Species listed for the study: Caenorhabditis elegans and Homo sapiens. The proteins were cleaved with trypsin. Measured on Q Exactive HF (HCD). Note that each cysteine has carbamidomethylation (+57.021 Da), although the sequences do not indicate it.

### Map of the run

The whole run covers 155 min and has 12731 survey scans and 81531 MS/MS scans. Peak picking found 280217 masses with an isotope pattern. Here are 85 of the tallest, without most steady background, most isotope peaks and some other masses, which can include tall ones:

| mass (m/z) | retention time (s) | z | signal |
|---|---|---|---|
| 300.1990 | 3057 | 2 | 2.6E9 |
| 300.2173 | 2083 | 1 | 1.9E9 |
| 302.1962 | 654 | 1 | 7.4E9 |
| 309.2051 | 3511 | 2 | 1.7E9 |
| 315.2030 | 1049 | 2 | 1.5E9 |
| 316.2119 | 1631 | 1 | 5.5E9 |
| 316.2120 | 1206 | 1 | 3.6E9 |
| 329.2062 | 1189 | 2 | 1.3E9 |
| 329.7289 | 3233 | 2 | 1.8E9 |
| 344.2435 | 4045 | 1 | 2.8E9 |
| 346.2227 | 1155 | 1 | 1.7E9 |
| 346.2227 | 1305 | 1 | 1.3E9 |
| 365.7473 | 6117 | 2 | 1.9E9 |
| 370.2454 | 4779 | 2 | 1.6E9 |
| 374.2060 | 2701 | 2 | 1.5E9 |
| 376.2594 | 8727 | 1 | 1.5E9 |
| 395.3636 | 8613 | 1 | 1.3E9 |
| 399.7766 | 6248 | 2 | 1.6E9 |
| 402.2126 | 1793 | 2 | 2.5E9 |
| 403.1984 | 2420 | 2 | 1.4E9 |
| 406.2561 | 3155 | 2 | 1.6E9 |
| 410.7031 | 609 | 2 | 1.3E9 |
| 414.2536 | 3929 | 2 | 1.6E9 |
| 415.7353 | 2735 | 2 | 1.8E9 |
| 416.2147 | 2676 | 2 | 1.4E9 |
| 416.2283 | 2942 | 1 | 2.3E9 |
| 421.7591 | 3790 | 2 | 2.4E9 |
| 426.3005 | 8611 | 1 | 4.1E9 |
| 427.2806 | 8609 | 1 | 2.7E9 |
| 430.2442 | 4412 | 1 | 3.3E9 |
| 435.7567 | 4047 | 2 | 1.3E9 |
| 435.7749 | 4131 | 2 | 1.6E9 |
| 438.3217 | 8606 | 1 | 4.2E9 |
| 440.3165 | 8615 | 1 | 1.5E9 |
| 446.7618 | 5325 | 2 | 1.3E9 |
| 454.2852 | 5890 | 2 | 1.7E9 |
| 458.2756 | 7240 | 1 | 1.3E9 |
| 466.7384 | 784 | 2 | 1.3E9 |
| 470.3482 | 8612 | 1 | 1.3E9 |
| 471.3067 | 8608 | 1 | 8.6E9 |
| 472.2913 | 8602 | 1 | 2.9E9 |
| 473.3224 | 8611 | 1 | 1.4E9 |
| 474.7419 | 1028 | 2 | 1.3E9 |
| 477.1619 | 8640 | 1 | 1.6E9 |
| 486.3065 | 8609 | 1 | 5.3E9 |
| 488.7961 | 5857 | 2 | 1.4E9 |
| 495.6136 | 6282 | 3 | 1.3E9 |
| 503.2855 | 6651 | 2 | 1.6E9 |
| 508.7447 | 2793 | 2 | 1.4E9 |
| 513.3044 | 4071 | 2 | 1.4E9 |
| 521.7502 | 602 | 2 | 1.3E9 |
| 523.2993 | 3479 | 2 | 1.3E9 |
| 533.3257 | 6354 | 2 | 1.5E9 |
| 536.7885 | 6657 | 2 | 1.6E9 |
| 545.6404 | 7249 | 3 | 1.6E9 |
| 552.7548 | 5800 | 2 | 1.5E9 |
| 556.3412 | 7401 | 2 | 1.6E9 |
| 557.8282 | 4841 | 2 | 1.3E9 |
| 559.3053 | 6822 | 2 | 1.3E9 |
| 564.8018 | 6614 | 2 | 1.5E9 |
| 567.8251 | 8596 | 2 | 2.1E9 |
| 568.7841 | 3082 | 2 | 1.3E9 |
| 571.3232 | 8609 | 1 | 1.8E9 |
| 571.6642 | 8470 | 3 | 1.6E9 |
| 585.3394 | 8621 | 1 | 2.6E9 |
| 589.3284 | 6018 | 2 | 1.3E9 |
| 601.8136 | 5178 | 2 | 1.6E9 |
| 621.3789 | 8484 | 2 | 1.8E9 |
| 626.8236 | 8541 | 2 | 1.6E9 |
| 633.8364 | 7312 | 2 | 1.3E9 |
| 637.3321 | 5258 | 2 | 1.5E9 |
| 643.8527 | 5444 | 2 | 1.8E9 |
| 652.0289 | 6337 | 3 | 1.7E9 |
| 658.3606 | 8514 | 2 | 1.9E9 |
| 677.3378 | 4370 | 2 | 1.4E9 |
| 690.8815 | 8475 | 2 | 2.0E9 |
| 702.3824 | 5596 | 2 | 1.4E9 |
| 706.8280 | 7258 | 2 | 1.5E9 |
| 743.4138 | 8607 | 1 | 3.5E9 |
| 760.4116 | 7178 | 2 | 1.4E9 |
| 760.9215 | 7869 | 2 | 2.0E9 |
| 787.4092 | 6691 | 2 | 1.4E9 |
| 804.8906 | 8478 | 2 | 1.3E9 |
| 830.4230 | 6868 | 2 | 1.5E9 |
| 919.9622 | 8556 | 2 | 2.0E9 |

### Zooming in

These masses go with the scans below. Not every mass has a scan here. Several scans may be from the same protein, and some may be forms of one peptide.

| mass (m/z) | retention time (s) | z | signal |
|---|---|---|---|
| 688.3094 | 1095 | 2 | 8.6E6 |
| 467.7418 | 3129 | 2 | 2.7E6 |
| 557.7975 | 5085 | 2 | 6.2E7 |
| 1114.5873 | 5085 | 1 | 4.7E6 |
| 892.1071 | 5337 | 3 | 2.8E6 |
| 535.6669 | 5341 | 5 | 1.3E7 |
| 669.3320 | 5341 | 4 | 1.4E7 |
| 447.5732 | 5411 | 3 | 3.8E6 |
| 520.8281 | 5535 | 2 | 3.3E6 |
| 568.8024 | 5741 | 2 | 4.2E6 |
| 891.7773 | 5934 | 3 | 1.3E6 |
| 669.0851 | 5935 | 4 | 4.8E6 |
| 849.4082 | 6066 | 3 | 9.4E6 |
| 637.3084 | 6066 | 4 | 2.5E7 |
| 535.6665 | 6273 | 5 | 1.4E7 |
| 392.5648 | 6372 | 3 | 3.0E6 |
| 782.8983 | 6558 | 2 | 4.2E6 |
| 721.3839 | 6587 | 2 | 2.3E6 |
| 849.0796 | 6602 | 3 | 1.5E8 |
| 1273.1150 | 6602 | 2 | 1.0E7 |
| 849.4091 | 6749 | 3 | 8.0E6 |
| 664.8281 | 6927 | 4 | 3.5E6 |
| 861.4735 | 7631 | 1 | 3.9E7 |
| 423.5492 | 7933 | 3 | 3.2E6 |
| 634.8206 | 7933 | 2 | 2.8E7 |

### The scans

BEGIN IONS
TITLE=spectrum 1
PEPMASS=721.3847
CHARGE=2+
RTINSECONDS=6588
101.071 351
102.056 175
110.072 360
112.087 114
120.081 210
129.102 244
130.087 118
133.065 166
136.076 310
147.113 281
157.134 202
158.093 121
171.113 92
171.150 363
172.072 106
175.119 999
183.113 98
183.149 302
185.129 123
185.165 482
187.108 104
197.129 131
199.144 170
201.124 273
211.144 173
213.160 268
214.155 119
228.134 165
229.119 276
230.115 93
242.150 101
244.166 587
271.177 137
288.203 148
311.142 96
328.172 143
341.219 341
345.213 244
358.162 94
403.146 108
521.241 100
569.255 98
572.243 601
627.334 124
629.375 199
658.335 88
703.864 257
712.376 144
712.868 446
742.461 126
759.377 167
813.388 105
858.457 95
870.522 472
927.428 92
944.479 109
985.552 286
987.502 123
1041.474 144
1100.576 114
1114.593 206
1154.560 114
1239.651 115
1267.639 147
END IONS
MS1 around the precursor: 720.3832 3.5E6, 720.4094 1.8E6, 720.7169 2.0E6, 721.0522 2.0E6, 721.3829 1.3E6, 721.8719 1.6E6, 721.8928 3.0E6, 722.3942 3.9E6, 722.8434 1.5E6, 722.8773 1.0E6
Peak annotations: 175.12 = y1, 288.20 = y2, 629.38 = y5, 742.46 = y6, 870.52 = y7, 985.55 = y8, 1114.59 = y9, 172.07 = b2, 328.17 = b3, 572.24 = b5, 813.39 = b7, 927.43 = b8, 1041.47 = b9, 521.24 = b9^2, 1154.56 = b10, 1267.64 = b11, 158.09 = y1-NH3, 271.18 = y2-NH3, 627.33 = y10-NH3^2, 311.14 = b3-NH3, 1239.65 = a11, 712.38 = p-H2O^2, 712.87 = p-NH3^2, 341.22 = internal NLL, 101.07 = imm. Q, 102.06 = imm. E, 112.09 = imm. R-NH3
Candidates:
#1 GNREDQINNLLR, high
Protein: Large ribosomal subunit protein uL30 (rpl-7, O01802)

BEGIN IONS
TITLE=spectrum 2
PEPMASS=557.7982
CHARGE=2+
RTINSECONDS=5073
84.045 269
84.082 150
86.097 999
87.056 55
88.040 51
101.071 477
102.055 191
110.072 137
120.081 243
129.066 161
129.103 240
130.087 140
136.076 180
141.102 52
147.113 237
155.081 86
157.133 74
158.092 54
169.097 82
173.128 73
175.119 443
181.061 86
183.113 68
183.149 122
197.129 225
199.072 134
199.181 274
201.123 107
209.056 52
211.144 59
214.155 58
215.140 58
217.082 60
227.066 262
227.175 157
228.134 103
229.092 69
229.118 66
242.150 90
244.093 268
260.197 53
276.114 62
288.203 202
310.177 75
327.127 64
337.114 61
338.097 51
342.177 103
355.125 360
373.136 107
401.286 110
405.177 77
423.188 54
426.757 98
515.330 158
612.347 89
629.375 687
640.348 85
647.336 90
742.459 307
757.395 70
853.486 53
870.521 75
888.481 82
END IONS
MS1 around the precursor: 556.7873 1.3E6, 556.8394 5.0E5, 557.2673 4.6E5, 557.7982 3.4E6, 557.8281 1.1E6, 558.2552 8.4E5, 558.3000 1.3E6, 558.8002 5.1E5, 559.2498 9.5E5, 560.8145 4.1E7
Against scan 1, this peptide measures about 327.17 Da lighter. Recurring here: that scan's y1, y2, y5, y6 and y7.
Peak annotations: 175.12 = y1, 288.20 = y2, 401.29 = y3, 515.33 = y4, 629.38 = y5, 742.46 = y6, 870.52 = y7, 373.14 = b3, 158.09 = y1-NH3, 612.35 = y5-NH3, 853.49 = y7-NH3, 227.07 = b2-H2O, 355.13 = b3-H2O, 102.06 = a1, 217.08 = a2, 199.18 = internal LL-CO, 214.16 = internal QI-CO, 227.18 = internal LL, 228.13 = internal IN, 229.09 = internal NN, 242.15 = internal QI, 244.09 = internal DQ, 342.18 = internal INN, 84.05 = imm. E-H2O, 86.10 = imm. L/I, 87.06 = imm. N, 88.04 = imm. D, 101.07 = imm. Q
Candidates:
#1 EDQINNLLR, very high
Protein: Large ribosomal subunit protein uL30 (rpl-7, O01802)

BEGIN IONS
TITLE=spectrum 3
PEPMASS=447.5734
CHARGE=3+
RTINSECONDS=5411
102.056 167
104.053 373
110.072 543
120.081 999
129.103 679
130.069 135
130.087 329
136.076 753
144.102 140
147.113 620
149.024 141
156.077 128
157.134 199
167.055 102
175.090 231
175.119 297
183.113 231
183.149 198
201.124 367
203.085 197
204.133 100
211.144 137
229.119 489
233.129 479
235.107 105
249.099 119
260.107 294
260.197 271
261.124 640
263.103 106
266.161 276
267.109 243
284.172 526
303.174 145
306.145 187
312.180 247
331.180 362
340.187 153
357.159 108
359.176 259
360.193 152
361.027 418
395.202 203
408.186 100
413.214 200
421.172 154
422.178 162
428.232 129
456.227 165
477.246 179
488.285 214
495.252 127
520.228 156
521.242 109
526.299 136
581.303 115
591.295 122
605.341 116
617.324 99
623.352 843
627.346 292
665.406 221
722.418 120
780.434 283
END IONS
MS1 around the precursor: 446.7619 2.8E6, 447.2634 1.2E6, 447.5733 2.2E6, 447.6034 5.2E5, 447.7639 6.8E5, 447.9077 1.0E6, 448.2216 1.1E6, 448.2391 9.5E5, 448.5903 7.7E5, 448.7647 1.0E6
Peak annotations: 147.11 = y1, 284.17 = y2, 413.21 = y3, 526.30 = y4, 623.35 = y5, 312.18 = y5^2, 722.42 = y6, 605.34 = y11^2, 203.09 = b2, 260.11 = b3, 359.18 = b4, 456.23 = b5, 129.10 = y1-H2O, 130.09 = y1-NH3, 266.16 = y2-H2O, 395.20 = y3-H2O, 303.17 = y5-H2O^2, 175.09 = a2, 331.18 = a4, 428.23 = a5, 340.19 = internal PIE, 360.19 = internal VPY, 477.25 = internal PIEH, 102.06 = imm. E, 104.05 = imm. M, 110.07 = imm. H, 136.08 = imm. Y
Candidates:
#1 MAGVPYVPIEHK, very high
Protein: Major facilitator superfamily (MFS) profile domain-containing protein (CELE_K11D9.3, G5EEI9)

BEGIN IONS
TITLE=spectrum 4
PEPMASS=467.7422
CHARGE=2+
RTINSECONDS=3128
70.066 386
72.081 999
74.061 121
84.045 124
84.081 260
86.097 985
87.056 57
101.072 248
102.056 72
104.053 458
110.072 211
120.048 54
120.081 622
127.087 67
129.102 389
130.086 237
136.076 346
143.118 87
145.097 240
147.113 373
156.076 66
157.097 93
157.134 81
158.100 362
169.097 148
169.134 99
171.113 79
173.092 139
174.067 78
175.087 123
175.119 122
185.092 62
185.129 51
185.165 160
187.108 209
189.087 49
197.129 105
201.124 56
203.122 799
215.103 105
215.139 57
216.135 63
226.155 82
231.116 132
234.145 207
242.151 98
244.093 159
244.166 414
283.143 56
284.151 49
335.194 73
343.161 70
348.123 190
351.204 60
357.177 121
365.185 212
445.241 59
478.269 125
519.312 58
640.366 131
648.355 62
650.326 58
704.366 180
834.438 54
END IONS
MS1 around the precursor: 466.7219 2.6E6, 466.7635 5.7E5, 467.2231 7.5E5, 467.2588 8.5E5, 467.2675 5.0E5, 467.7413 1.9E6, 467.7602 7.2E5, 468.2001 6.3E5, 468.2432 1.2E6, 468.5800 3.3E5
Peak annotations: 147.11 = y1, 244.17 = y2, 704.37 = y6, 231.12 = b2, 129.10 = y1-H2O, 130.09 = y1-NH3, 226.16 = y2-H2O, 640.37 = y6-CH4SO, 203.12 = a2, 143.12 = internal VA-CO, 171.11 = internal VA, 348.12 = internal AEM(+15.99), 70.07 = imm. P, 72.08 = imm. V, 84.05 = imm. E-H2O, 84.08 = imm. K-NH3, 86.10 = imm. L/I, 102.06 = imm. E, 104.05 = imm. M
Candidates:
#1 MVAEM(+15.99)IPK, high
Protein: Probable signal recognition particle 19 kDa protein (F37F2.2, O61749)

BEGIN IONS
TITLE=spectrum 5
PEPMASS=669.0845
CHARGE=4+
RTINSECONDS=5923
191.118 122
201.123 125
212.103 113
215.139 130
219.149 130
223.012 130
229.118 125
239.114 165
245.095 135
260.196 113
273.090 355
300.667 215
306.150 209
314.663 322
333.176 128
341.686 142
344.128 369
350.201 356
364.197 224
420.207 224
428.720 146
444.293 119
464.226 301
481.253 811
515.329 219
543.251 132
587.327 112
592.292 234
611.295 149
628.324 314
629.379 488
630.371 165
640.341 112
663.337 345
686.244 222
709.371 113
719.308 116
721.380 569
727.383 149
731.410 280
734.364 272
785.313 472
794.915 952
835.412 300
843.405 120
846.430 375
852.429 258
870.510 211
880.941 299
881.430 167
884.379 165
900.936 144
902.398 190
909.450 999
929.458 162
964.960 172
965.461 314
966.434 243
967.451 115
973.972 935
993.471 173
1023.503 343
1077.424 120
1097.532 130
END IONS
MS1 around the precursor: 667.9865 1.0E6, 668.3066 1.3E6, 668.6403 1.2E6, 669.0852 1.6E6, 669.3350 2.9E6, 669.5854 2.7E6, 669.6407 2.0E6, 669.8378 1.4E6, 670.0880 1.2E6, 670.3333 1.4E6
Against scan 2, the neutral mass is about 1558.73 Da heavier. Recurring here: scan 2's y4, y5 and y7.
Peak annotations: 515.33 = y4, 629.38 = y5, 870.51 = y7, 721.38 = y12^2, 794.92 = y13^2, 852.43 = y14^2, 880.94 = y15^2, 909.45 = y16^2, 973.97 = y17^2, 1023.50 = y18^2, 481.25 = b4, 628.32 = b5, 314.66 = b5^2, 727.38 = b6, 364.20 = b6^2, 428.72 = b7^2, 543.25 = b10^2, 902.40 = b16^2, 966.43 = b17^2, 900.94 = y16-NH3^2, 964.96 = y17-H2O^2, 965.46 = y17-NH3^2, 464.23 = b4-NH3, 611.30 = b5-NH3, 306.15 = b5-NH3^2, 709.37 = b6-H2O, 420.21 = b7-NH3^2, 201.12 = internal VE-CO, 229.12 = internal VE
Candidates:
#1 KTNHFVEGGDFGNREDQINNLLR, very high
Protein: Large ribosomal subunit protein uL30 (rpl-7, O01802)

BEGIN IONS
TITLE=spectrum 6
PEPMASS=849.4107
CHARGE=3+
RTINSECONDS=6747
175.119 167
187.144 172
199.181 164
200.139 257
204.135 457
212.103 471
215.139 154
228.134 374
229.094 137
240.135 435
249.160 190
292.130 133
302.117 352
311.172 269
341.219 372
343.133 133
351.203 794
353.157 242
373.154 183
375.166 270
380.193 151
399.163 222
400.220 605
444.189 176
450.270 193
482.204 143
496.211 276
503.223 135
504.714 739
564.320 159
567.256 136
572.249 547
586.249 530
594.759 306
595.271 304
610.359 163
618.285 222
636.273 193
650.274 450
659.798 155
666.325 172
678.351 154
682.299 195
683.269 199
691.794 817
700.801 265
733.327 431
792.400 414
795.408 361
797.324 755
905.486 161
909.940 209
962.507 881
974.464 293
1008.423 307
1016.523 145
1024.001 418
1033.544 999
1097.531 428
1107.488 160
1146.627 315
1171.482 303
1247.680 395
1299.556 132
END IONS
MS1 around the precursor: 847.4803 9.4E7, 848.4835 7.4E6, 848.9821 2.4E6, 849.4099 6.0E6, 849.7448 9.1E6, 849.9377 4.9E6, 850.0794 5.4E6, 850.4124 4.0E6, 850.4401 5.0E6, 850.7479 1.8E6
Peak annotations: 204.14 = y2, 351.20 = y3, 450.27 = y4, 564.32 = y5, 678.35 = y6, 792.40 = y7, 905.49 = y8, 962.51 = y9, 1033.54 = y10, 1146.63 = y11, 1247.68 = y12, 302.12 = b3, 373.15 = b4, 444.19 = b5, 682.30 = b7, 797.32 = b8, 399.16 = b8^2, 1008.42 = b10, 504.71 = b10^2, 1171.48 = b11, 586.25 = b11^2, 1299.56 = b12, 650.27 = b12^2, 700.80 = b13^2, 1016.52 = y10-NH3, 380.19 = b5-CH4SO, 733.33 = b8-CH4SO, 1107.49 = b11-CH4SO, 691.79 = b13-H2O^2, 187.14 = internal TL-CO, 200.14 = internal LN-CO, 212.10 = internal PN, 215.14 = internal TL, 228.13 = internal LN, 229.09 = internal NN, 292.13 = internal YQ, 343.13 = internal NNN, 375.17 = internal PNY, 503.22 = internal PNYQ
Candidates:
#1 PGM(+15.99)AATHDPNYQTLAGLNNNVFGK, high

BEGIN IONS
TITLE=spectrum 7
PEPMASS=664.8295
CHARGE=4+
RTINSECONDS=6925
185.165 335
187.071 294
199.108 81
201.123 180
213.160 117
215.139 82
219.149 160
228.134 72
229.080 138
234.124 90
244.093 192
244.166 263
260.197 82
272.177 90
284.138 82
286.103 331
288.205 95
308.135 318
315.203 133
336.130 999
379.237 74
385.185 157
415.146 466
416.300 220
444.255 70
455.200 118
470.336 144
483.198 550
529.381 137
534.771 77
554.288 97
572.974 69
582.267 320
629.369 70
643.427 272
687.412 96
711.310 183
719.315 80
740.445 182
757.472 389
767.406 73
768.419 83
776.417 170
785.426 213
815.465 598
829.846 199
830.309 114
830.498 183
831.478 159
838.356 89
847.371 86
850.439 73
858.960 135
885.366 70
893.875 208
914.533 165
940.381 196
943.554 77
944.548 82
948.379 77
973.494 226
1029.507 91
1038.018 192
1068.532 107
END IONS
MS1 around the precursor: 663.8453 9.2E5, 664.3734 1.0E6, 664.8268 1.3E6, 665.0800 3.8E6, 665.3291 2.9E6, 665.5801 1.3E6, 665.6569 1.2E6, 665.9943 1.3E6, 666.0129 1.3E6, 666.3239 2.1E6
Peak annotations: 416.30 = y3, 529.38 = y4, 643.43 = y5, 757.47 = y6, 379.24 = y6^2, 785.43 = y13^2, 858.96 = y14^2, 572.97 = y14^3, 973.49 = y17^2, 1038.02 = y18^2, 336.13 = b3, 483.20 = b4, 582.27 = b5, 711.31 = b6, 940.38 = b9, 829.85 = b15^2, 893.88 = b16^2, 740.45 = y6-NH3, 776.42 = y13-H2O^2, 850.44 = y14-NH3^2, 1029.51 = y18-NH3^2, 885.37 = b16-NH3^2, 308.14 = a3, 455.20 = a4, 187.07 = internal EG, 228.13 = internal IN, 244.09 = internal DQ
Candidates:
#1 TN(-17.03)HFVEGGDFGNREDQINNLLRK, moderate
Protein: Large ribosomal subunit protein uL30 (rpl-7, O01802), if the peptide is right

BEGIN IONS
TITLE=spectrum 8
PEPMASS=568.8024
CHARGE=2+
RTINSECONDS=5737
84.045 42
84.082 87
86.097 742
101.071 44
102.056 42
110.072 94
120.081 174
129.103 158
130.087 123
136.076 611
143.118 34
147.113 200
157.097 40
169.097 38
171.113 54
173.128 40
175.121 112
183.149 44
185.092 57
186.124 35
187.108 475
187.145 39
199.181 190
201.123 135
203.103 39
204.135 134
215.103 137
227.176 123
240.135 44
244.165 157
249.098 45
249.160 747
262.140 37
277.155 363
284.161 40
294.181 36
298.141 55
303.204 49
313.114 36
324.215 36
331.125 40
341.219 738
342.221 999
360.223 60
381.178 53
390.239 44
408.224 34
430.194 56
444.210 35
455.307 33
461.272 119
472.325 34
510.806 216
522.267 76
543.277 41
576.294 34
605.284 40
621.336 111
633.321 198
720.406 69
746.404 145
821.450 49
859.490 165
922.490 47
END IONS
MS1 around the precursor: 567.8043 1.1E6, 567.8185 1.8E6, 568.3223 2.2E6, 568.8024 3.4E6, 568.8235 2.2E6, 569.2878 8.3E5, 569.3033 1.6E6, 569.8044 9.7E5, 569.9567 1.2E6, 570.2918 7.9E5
Peak annotations: 147.11 = y1, 294.18 = y2, 408.22 = y3, 522.27 = y4, 621.34 = y5, 720.41 = y6, 821.45 = y7, 215.10 = b2, 129.10 = y1-H2O, 130.09 = y1-NH3, 277.16 = y2-NH3, 298.14 = b3-H2O, 187.11 = a2, 84.08 = imm. K-NH3, 120.08 = imm. F
Candidates:
#1 DVTTVVNNFK, very high
Protein: WSN domain-containing protein (moa-1, C3JXD8)

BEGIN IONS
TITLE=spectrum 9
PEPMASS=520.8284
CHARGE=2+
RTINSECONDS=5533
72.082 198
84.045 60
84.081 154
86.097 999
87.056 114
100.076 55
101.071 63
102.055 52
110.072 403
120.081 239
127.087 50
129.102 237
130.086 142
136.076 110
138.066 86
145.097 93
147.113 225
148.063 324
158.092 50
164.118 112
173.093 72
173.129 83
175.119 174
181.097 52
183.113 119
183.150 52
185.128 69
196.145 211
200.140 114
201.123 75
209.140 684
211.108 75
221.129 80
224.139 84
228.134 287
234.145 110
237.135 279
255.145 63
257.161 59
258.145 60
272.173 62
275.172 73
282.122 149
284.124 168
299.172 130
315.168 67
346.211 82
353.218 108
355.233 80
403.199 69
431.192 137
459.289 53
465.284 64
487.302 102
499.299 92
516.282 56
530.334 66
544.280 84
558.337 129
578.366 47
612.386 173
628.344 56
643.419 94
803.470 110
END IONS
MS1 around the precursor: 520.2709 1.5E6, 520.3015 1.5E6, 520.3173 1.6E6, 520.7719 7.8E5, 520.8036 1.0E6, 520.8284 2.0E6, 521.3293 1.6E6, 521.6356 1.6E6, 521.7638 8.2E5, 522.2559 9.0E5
Peak annotations: 147.11 = y1, 275.17 = y2, 346.21 = y3, 459.29 = y4, 530.33 = y5, 643.42 = y6, 228.13 = b2, 299.17 = b3, 129.10 = y1-H2O, 130.09 = y1-NH3, 257.16 = y2-H2O, 258.15 = y2-NH3, 211.11 = b2-NH3, 200.14 = a2, 355.23 = internal AVIA, 72.08 = imm. V, 84.05 = imm. Q-NH3, 84.08 = imm. K-NH3, 86.10 = imm. L/I, 87.06 = imm. N, 101.07 = imm. Q
Candidates:
#1 LNAVIALAQK, very high
Protein: B3/B4 tRNA-binding domain-containing protein (CELE_Y54E10A.6, Q9N3F2)

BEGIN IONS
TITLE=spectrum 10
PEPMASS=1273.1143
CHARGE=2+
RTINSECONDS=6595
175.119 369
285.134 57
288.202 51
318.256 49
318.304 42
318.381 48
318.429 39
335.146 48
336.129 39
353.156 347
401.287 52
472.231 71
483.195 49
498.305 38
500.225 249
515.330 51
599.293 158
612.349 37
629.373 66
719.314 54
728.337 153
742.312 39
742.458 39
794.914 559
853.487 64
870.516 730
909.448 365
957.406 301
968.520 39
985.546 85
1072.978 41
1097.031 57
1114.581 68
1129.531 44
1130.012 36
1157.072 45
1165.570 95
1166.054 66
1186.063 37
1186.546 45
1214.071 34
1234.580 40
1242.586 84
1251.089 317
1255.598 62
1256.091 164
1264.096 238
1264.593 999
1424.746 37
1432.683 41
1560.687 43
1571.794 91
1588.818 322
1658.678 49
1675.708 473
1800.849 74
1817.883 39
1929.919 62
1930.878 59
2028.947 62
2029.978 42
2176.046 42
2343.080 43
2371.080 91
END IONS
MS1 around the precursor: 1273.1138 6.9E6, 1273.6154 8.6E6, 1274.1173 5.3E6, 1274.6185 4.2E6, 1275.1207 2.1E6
Against scan 5, the neutral mass is about 128.09 Da lighter. Shared peaks include scan 5's y4, y5, y7, y13^2 and y16^2. Shifted by that mass: that scan's b4 to 353.16 (b3 here), b5 to 500.23 (b4 here), b6 to 599.29 (b5 here).
Peak annotations: 175.12 = y1, 288.20 = y2, 401.29 = y3, 515.33 = y4, 629.37 = y5, 742.46 = y6, 870.52 = y7, 985.55 = y8, 1114.58 = y9, 1588.82 = y13, 794.91 = y13^2, 1817.88 = y16, 909.45 = y16^2, 1097.03 = y19^2, 1165.57 = y20^2, 353.16 = b3, 500.23 = b4, 599.29 = b5, 728.34 = b6, 957.41 = b9, 1560.69 = b14, 1675.71 = b15, 1072.98 = b19^2, 1186.06 = b21^2, 498.31 = y4-NH3, 612.35 = y5-NH3, 853.49 = y7-NH3, 968.52 = y8-NH3, 1571.79 = y13-NH3, 1800.85 = y16-NH3, 1929.92 = y17-NH3, 2176.05 = y19-NH3, 1214.07 = y21-NH3^2, 335.15 = b3-H2O, 336.13 = b3-NH3, 483.20 = b4-NH3, 1658.68 = b15-NH3, 472.23 = a4, 1264.10 = p-H2O^2, 1264.59 = p-NH3^2, 285.13 = internal HF
Candidates:
#1 TNHFVEGGDFGNREDQINNLLR, very high
Protein: Large ribosomal subunit protein uL30 (rpl-7, O01802)

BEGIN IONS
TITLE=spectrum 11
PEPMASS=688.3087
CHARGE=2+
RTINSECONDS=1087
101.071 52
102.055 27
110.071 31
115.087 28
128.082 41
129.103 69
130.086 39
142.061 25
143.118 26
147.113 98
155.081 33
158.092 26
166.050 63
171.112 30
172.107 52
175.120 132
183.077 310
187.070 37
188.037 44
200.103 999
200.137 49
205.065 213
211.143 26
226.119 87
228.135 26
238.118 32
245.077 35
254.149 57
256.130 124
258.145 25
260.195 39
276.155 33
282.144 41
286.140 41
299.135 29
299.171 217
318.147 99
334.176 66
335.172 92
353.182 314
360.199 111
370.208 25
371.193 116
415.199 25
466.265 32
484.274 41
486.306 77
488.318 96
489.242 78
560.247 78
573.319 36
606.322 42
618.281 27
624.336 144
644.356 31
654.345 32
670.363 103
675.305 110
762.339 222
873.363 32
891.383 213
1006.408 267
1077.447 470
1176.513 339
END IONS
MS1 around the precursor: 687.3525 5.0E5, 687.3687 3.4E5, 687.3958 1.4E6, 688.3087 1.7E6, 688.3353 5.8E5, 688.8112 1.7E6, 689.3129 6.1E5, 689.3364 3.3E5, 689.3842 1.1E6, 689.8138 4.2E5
Peak annotations: 175.12 = y1, 360.20 = y3, 489.24 = y4, 618.28 = y5, 675.31 = y6, 762.34 = y7, 891.38 = y8, 1006.41 = y9, 1077.45 = y10, 1176.51 = y11, 200.10 = b2, 299.17 = b3, 370.21 = b4, 158.09 = y1-NH3, 873.36 = y8-H2O, 183.08 = b2-NH3, 282.14 = b3-NH3, 353.18 = b4-NH3, 172.11 = a2, 143.12 = internal VA-CO, 171.11 = internal VA, 187.07 = internal AD, 200.14 = internal QV-CO, 228.14 = internal QV, 245.08 = internal DE, 286.14 = internal VAD, 101.07 = imm. Q, 102.06 = imm. E
Candidates:
#1 AQVADESGEEGQR, very high
Protein: ABC transporter domain-containing protein (pmp-1, Q18597)

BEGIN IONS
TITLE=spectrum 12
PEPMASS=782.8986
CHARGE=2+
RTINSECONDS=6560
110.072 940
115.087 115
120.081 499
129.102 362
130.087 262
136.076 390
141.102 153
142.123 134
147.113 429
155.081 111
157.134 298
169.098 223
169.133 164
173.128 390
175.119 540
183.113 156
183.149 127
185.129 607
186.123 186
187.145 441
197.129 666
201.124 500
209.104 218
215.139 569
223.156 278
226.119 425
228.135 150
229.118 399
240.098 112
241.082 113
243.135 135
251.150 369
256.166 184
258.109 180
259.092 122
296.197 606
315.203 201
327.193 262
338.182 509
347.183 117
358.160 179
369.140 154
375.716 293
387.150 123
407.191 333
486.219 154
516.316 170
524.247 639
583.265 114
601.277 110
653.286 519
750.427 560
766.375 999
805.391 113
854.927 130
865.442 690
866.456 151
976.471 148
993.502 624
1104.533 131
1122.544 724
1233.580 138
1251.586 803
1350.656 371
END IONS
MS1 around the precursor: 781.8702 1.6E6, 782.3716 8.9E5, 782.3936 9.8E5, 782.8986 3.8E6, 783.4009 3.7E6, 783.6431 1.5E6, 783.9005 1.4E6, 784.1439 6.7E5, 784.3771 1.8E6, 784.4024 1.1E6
Peak annotations: 175.12 = y1, 338.18 = y2, 524.25 = y4, 653.29 = y5, 766.38 = y6, 865.44 = y7, 993.50 = y8, 1122.54 = y9, 1251.59 = y10, 1350.66 = y11, 215.14 = b2, 976.47 = y8-NH3, 1104.53 = y9-H2O, 1233.58 = y10-H2O, 197.13 = b2-H2O, 296.20 = b3-H2O, 187.15 = a2, 173.13 = internal TV-CO, 183.11 = internal TV-H2O, 201.12 = internal TV, 228.14 = internal QV, 229.12 = internal VE, 240.10 = internal EQ-H2O, 241.08 = internal EE-H2O, 243.14 = internal LE, 258.11 = internal EQ, 259.09 = internal EE, 358.16 = internal VEE, 369.14 = internal EEQ-H2O, 387.15 = internal EEQ, 486.22 = internal VEEQ, 136.08 = imm. Y
Candidates:
#1 LTVEEQVLEGEYR, very high
Protein: ABC transporter domain-containing protein (pmp-1, Q18597)

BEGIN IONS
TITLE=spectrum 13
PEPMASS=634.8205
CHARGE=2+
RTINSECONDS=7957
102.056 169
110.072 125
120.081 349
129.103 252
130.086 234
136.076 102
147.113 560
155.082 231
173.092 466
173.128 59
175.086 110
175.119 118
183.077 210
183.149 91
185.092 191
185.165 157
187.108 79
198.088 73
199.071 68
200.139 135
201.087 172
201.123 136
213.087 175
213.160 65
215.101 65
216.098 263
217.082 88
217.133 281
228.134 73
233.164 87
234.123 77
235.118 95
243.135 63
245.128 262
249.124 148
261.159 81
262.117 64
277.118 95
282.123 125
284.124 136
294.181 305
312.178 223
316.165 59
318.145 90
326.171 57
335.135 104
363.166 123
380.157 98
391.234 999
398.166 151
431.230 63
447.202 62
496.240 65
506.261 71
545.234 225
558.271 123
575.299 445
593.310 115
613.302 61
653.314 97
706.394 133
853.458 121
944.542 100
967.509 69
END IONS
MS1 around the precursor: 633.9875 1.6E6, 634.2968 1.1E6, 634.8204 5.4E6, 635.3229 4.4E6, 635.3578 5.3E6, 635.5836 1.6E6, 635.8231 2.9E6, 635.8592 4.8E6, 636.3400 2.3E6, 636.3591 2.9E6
Peak annotations: 147.11 = y1, 294.18 = y2, 391.23 = y3, 593.31 = y4, 706.39 = y5, 853.46 = y6, 967.51 = y7, 201.09 = b2, 129.10 = y1-H2O, 130.09 = y1-NH3, 575.30 = y4-H2O, 183.08 = b2-H2O, 284.12 = b3-H2O, 398.17 = b4-H2O, 545.23 = b5-H2O, 102.06 = a1, 173.09 = a2, 198.09 = internal TN-H2O, 216.10 = internal TN, 217.13 = internal PF-CO, 233.16 = internal FL-CO, 234.12 = internal NF-CO, 245.13 = internal PF, 261.16 = internal FL, 262.12 = internal NF, 316.17 = internal LW(+15.99), 363.17 = internal TNF, 447.20 = internal W(+15.99)PF, 120.08 = imm. F
Candidates:
#1 EATNFLW(+15.99)PFK, high
Protein: Large ribosomal subunit protein uL30 (rpl-7, O01802)

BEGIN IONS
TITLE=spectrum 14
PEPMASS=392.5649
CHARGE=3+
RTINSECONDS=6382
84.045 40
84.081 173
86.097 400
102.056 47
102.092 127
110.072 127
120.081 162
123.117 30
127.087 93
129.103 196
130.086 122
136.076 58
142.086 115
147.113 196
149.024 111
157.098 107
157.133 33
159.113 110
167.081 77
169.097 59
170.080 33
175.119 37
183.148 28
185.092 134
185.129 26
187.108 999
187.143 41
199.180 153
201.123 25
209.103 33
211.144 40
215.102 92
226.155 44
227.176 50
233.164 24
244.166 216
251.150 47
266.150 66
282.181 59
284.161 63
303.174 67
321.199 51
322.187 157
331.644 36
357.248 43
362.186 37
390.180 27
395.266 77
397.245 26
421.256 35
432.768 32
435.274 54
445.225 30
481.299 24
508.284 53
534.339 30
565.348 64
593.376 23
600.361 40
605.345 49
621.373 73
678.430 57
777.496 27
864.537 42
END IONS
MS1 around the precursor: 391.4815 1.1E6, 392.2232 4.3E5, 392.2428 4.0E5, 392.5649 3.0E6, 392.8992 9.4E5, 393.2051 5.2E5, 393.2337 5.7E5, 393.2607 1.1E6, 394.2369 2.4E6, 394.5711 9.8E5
Peak annotations: 147.11 = y1, 244.17 = y2, 357.25 = y3, 565.35 = y5, 678.43 = y6, 777.50 = y7, 864.54 = y8, 432.77 = y8^2, 481.30 = y9^2, 321.20 = y9^3, 215.10 = b2, 129.10 = y1-H2O, 130.09 = y1-NH3, 226.16 = y2-H2O, 187.11 = a2, 284.16 = a3, 157.10 = internal PS-CO, 157.13 = internal IA-CO, 167.08 = internal PS-H2O, 183.15 = internal LP-CO, 185.09 = internal PS, 185.13 = internal IA, 209.10 = internal AH, 211.14 = internal LP, 251.15 = internal HL, 322.19 = internal IAH, 397.25 = internal PSVI, 421.26 = internal VIAH, 435.27 = internal IAHL, 605.35 = internal PSVIAH, 84.08 = imm. K-NH3, 86.10 = imm. L/I, 110.07 = imm. H
Candidates:
#1 DVPSVIAHLPK, very high
Protein: B3/B4 tRNA-binding domain-containing protein (CELE_Y54E10A.6, Q9N3F2)

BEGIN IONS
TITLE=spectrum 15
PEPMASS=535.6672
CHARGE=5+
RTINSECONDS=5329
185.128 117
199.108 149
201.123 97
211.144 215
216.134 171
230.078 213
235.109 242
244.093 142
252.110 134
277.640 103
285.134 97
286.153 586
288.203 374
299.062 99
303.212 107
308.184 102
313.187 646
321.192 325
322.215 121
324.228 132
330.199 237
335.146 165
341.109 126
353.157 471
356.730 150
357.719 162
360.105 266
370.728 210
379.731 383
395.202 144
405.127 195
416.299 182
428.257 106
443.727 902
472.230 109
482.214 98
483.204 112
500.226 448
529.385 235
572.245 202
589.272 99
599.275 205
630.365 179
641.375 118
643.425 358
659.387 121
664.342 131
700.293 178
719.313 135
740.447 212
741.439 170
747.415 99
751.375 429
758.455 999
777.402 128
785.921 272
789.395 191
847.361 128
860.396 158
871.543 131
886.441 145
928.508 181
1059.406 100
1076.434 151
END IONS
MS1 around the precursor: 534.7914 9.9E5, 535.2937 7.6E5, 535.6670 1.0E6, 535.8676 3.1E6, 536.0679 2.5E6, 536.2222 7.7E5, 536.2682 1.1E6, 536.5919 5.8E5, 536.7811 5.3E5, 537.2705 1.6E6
Against scan 10, this peptide measures about 129.09 Da heavier. Shared peaks include scan 10's b3 and b4. Moved by the same mass: that scan's y5 to 758.46 (y6 here), y6 to 871.54 (y7 here).
Peak annotations: 303.21 = y2, 416.30 = y3, 529.39 = y4, 643.43 = y5, 322.22 = y5^2, 758.46 = y6, 379.73 = y6^2, 871.54 = y7, 785.92 = y13^2, 353.16 = b3, 500.23 = b4, 777.40 = y13-NH3^2, 335.15 = b3-H2O, 482.21 = b4-H2O, 483.20 = b4-NH3, 572.25 = b11-H2O^2, 472.23 = a4, 230.08 = internal GGD, 244.09 = internal EGG
Candidates:
#1 TNHFVEGGDFGNREDQIN(+0.98)NLLRK, high
Protein: Large ribosomal subunit protein uL30 (rpl-7, O01802)

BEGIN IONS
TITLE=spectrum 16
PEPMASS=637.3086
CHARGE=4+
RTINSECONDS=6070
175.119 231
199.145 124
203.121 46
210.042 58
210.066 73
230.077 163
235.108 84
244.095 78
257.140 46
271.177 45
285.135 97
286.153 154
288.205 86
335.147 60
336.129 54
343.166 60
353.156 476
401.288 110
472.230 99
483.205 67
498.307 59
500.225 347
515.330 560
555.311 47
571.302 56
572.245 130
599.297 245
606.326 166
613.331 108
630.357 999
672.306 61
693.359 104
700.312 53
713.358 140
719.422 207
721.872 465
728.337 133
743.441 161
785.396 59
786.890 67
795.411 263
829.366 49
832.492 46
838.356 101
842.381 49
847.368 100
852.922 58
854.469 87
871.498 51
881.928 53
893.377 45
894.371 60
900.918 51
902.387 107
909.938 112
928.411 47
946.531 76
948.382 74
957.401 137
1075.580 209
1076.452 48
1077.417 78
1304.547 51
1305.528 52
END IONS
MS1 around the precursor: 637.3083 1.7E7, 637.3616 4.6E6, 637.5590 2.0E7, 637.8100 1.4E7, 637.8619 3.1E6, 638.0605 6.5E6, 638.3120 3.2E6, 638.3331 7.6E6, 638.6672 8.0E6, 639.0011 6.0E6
Compared with scan 10, this peptide measures about 0.99 Da heavier. The peaks in common include that scan's b4, b5, b6, b9, y1, y2, y3 and y4. Moved by the same mass, divided by the ion's charge: scan 10's y5 to 630.36, y6 to 743.44, y7 to 871.50, y13^2 to 795.41, y16^2 to 909.94.
Peak annotations: 175.12 = y1, 288.21 = y2, 401.29 = y3, 515.33 = y4, 630.36 = y5, 743.44 = y6, 871.50 = y7, 693.36 = y11^2, 721.87 = y12^2, 795.41 = y13^2, 852.92 = y14^2, 909.94 = y16^2, 353.16 = b3, 500.23 = b4, 599.30 = b5, 728.34 = b6, 842.38 = b8, 957.40 = b9, 838.36 = b15^2, 902.39 = b16^2, 271.18 = y2-NH3, 498.31 = y4-NH3, 613.33 = y5-NH3, 854.47 = y7-NH3, 713.36 = y12-NH3^2, 786.89 = y13-NH3^2, 335.15 = b3-H2O, 336.13 = b3-NH3, 572.25 = b11-H2O^2, 893.38 = b16-H2O^2, 472.23 = a4, 571.30 = a5, 230.08 = internal N(+0.98)N, 244.10 = internal DQ, 257.14 = internal HF-CO, 285.14 = internal HF, 286.15 = internal RE
Candidates:
#1 TNHFVEGGDFGNREDQIN(+0.98)NLLR, very high
Protein: Large ribosomal subunit protein uL30 (rpl-7, O01802)

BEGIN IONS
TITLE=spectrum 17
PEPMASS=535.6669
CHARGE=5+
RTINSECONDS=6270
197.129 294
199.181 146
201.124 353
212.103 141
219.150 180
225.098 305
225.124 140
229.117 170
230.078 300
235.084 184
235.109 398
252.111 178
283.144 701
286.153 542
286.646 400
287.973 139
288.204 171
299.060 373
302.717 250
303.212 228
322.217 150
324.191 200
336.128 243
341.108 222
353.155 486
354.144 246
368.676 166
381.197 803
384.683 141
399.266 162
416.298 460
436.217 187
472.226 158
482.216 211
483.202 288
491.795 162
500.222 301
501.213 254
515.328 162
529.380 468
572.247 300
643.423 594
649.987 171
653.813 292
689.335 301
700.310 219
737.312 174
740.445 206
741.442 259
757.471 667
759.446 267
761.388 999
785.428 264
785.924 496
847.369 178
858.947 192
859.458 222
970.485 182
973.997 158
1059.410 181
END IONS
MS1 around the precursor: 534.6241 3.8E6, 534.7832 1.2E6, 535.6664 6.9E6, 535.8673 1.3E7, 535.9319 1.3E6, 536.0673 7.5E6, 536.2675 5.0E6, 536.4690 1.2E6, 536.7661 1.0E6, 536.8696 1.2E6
Same precursor as scan 15, but 16 min later. A modification may sit on another residue here, which would move the fragments between the two sites. Shared peaks include scan 15's b3, b4, y2, y3, y4, y5, y5^2 and y13^2.
Peak annotations: 303.21 = y2, 416.30 = y3, 529.38 = y4, 643.42 = y5, 322.22 = y5^2, 757.47 = y6, 785.92 = y13^2, 859.46 = y14^2, 974.00 = y17^2, 353.16 = b3, 500.22 = b4, 399.27 = y3-NH3, 740.45 = y6-NH3, 336.13 = b3-NH3, 482.22 = b4-H2O, 483.20 = b4-NH3, 572.25 = b11-H2O^2, 230.08 = internal GGD
Candidates:
#1 TNHFVEGGDFGN(+0.98)REDQINNLLRK, low
#2 TNHFVEGGDFGNREDQ(+0.98)INNLLRK, very low
#3 TNHFVEGGDFGNR(+0.98)EDQINNLLRK, very low
Protein: Large ribosomal subunit protein uL30 (rpl-7, O01802), if the peptide is right

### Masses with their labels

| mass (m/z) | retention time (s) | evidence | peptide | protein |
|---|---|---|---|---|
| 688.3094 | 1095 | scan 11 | AQVADESGEEGQR | pmp-1 |
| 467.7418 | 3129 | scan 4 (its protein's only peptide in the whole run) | MVAEM(+15.99)IPK | F37F2.2 (rests on one peptide) |
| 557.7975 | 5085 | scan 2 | EDQINNLLR | rpl-7 |
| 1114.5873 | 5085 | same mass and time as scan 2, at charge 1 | EDQINNLLR | rpl-7 |
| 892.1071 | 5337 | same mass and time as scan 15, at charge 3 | TNHFVEGGDFGNREDQIN(+0.98)NLLRK | rpl-7 |
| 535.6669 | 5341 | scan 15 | TNHFVEGGDFGNREDQIN(+0.98)NLLRK | rpl-7 |
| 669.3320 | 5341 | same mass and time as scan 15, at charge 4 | TNHFVEGGDFGNREDQIN(+0.98)NLLRK | rpl-7 |
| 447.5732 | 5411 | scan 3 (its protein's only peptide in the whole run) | MAGVPYVPIEHK | Major facilitator superfamily (MFS) profile domain-containing protein (G5EEI9) (rests on one peptide) |
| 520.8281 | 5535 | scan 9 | LNAVIALAQK | B3/B4 tRNA-binding domain-containing protein (Q9N3F2) |
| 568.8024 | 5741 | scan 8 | DVTTVVNNFK | moa-1 |
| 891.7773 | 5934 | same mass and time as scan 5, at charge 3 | KTNHFVEGGDFGNREDQINNLLR | rpl-7 |
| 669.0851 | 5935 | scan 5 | KTNHFVEGGDFGNREDQINNLLR | rpl-7 |
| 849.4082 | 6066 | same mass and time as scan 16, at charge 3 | TNHFVEGGDFGNREDQIN(+0.98)NLLR | rpl-7 |
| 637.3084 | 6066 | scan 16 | TNHFVEGGDFGNREDQIN(+0.98)NLLR | rpl-7 |
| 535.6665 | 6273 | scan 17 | TNHFVEGGDFGN(+0.98)REDQINNLLRK (uncertain) | rpl-7, if the peptide is right |
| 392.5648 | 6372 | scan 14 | DVPSVIAHLPK | B3/B4 tRNA-binding domain-containing protein (Q9N3F2) |
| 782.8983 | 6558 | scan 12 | LTVEEQVLEGEYR | pmp-1 |
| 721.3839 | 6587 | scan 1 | GNREDQINNLLR | rpl-7 |
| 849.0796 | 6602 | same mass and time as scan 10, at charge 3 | TNHFVEGGDFGNREDQINNLLR | rpl-7 |
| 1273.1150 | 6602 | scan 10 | TNHFVEGGDFGNREDQINNLLR | rpl-7 |
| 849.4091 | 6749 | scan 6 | PGM(+15.99)AATHDPNYQTLAGLNNNVFGK | - |
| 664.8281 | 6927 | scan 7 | TN(-17.03)HFVEGGDFGNREDQINNLLRK (uncertain) | rpl-7, if the peptide is right |
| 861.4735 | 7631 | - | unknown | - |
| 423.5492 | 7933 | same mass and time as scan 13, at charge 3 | EATNFLW(+15.99)PFK | rpl-7 |
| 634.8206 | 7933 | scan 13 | EATNFLW(+15.99)PFK | rpl-7 |

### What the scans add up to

- Scans 1, 2, 5, 10, 13, 15 and 16: 6 peptides of Large ribosomal subunit protein uL30 (rpl-7, O01802). These scans cover residues 199-208 and 219-242 of its 244 residues. Scans 7 and 17 may belong here too.
- Scans 9 and 14: 2 peptides of B3/B4 tRNA-binding domain-containing protein (CELE_Y54E10A.6, Q9N3F2). These scans cover residues 201-211 and 238-247 of its 507 residues.
- Scans 11 and 12: 2 peptides of ABC transporter domain-containing protein (pmp-1, Q18597). These scans cover residues 262-274 and 417-429 of its 665 residues.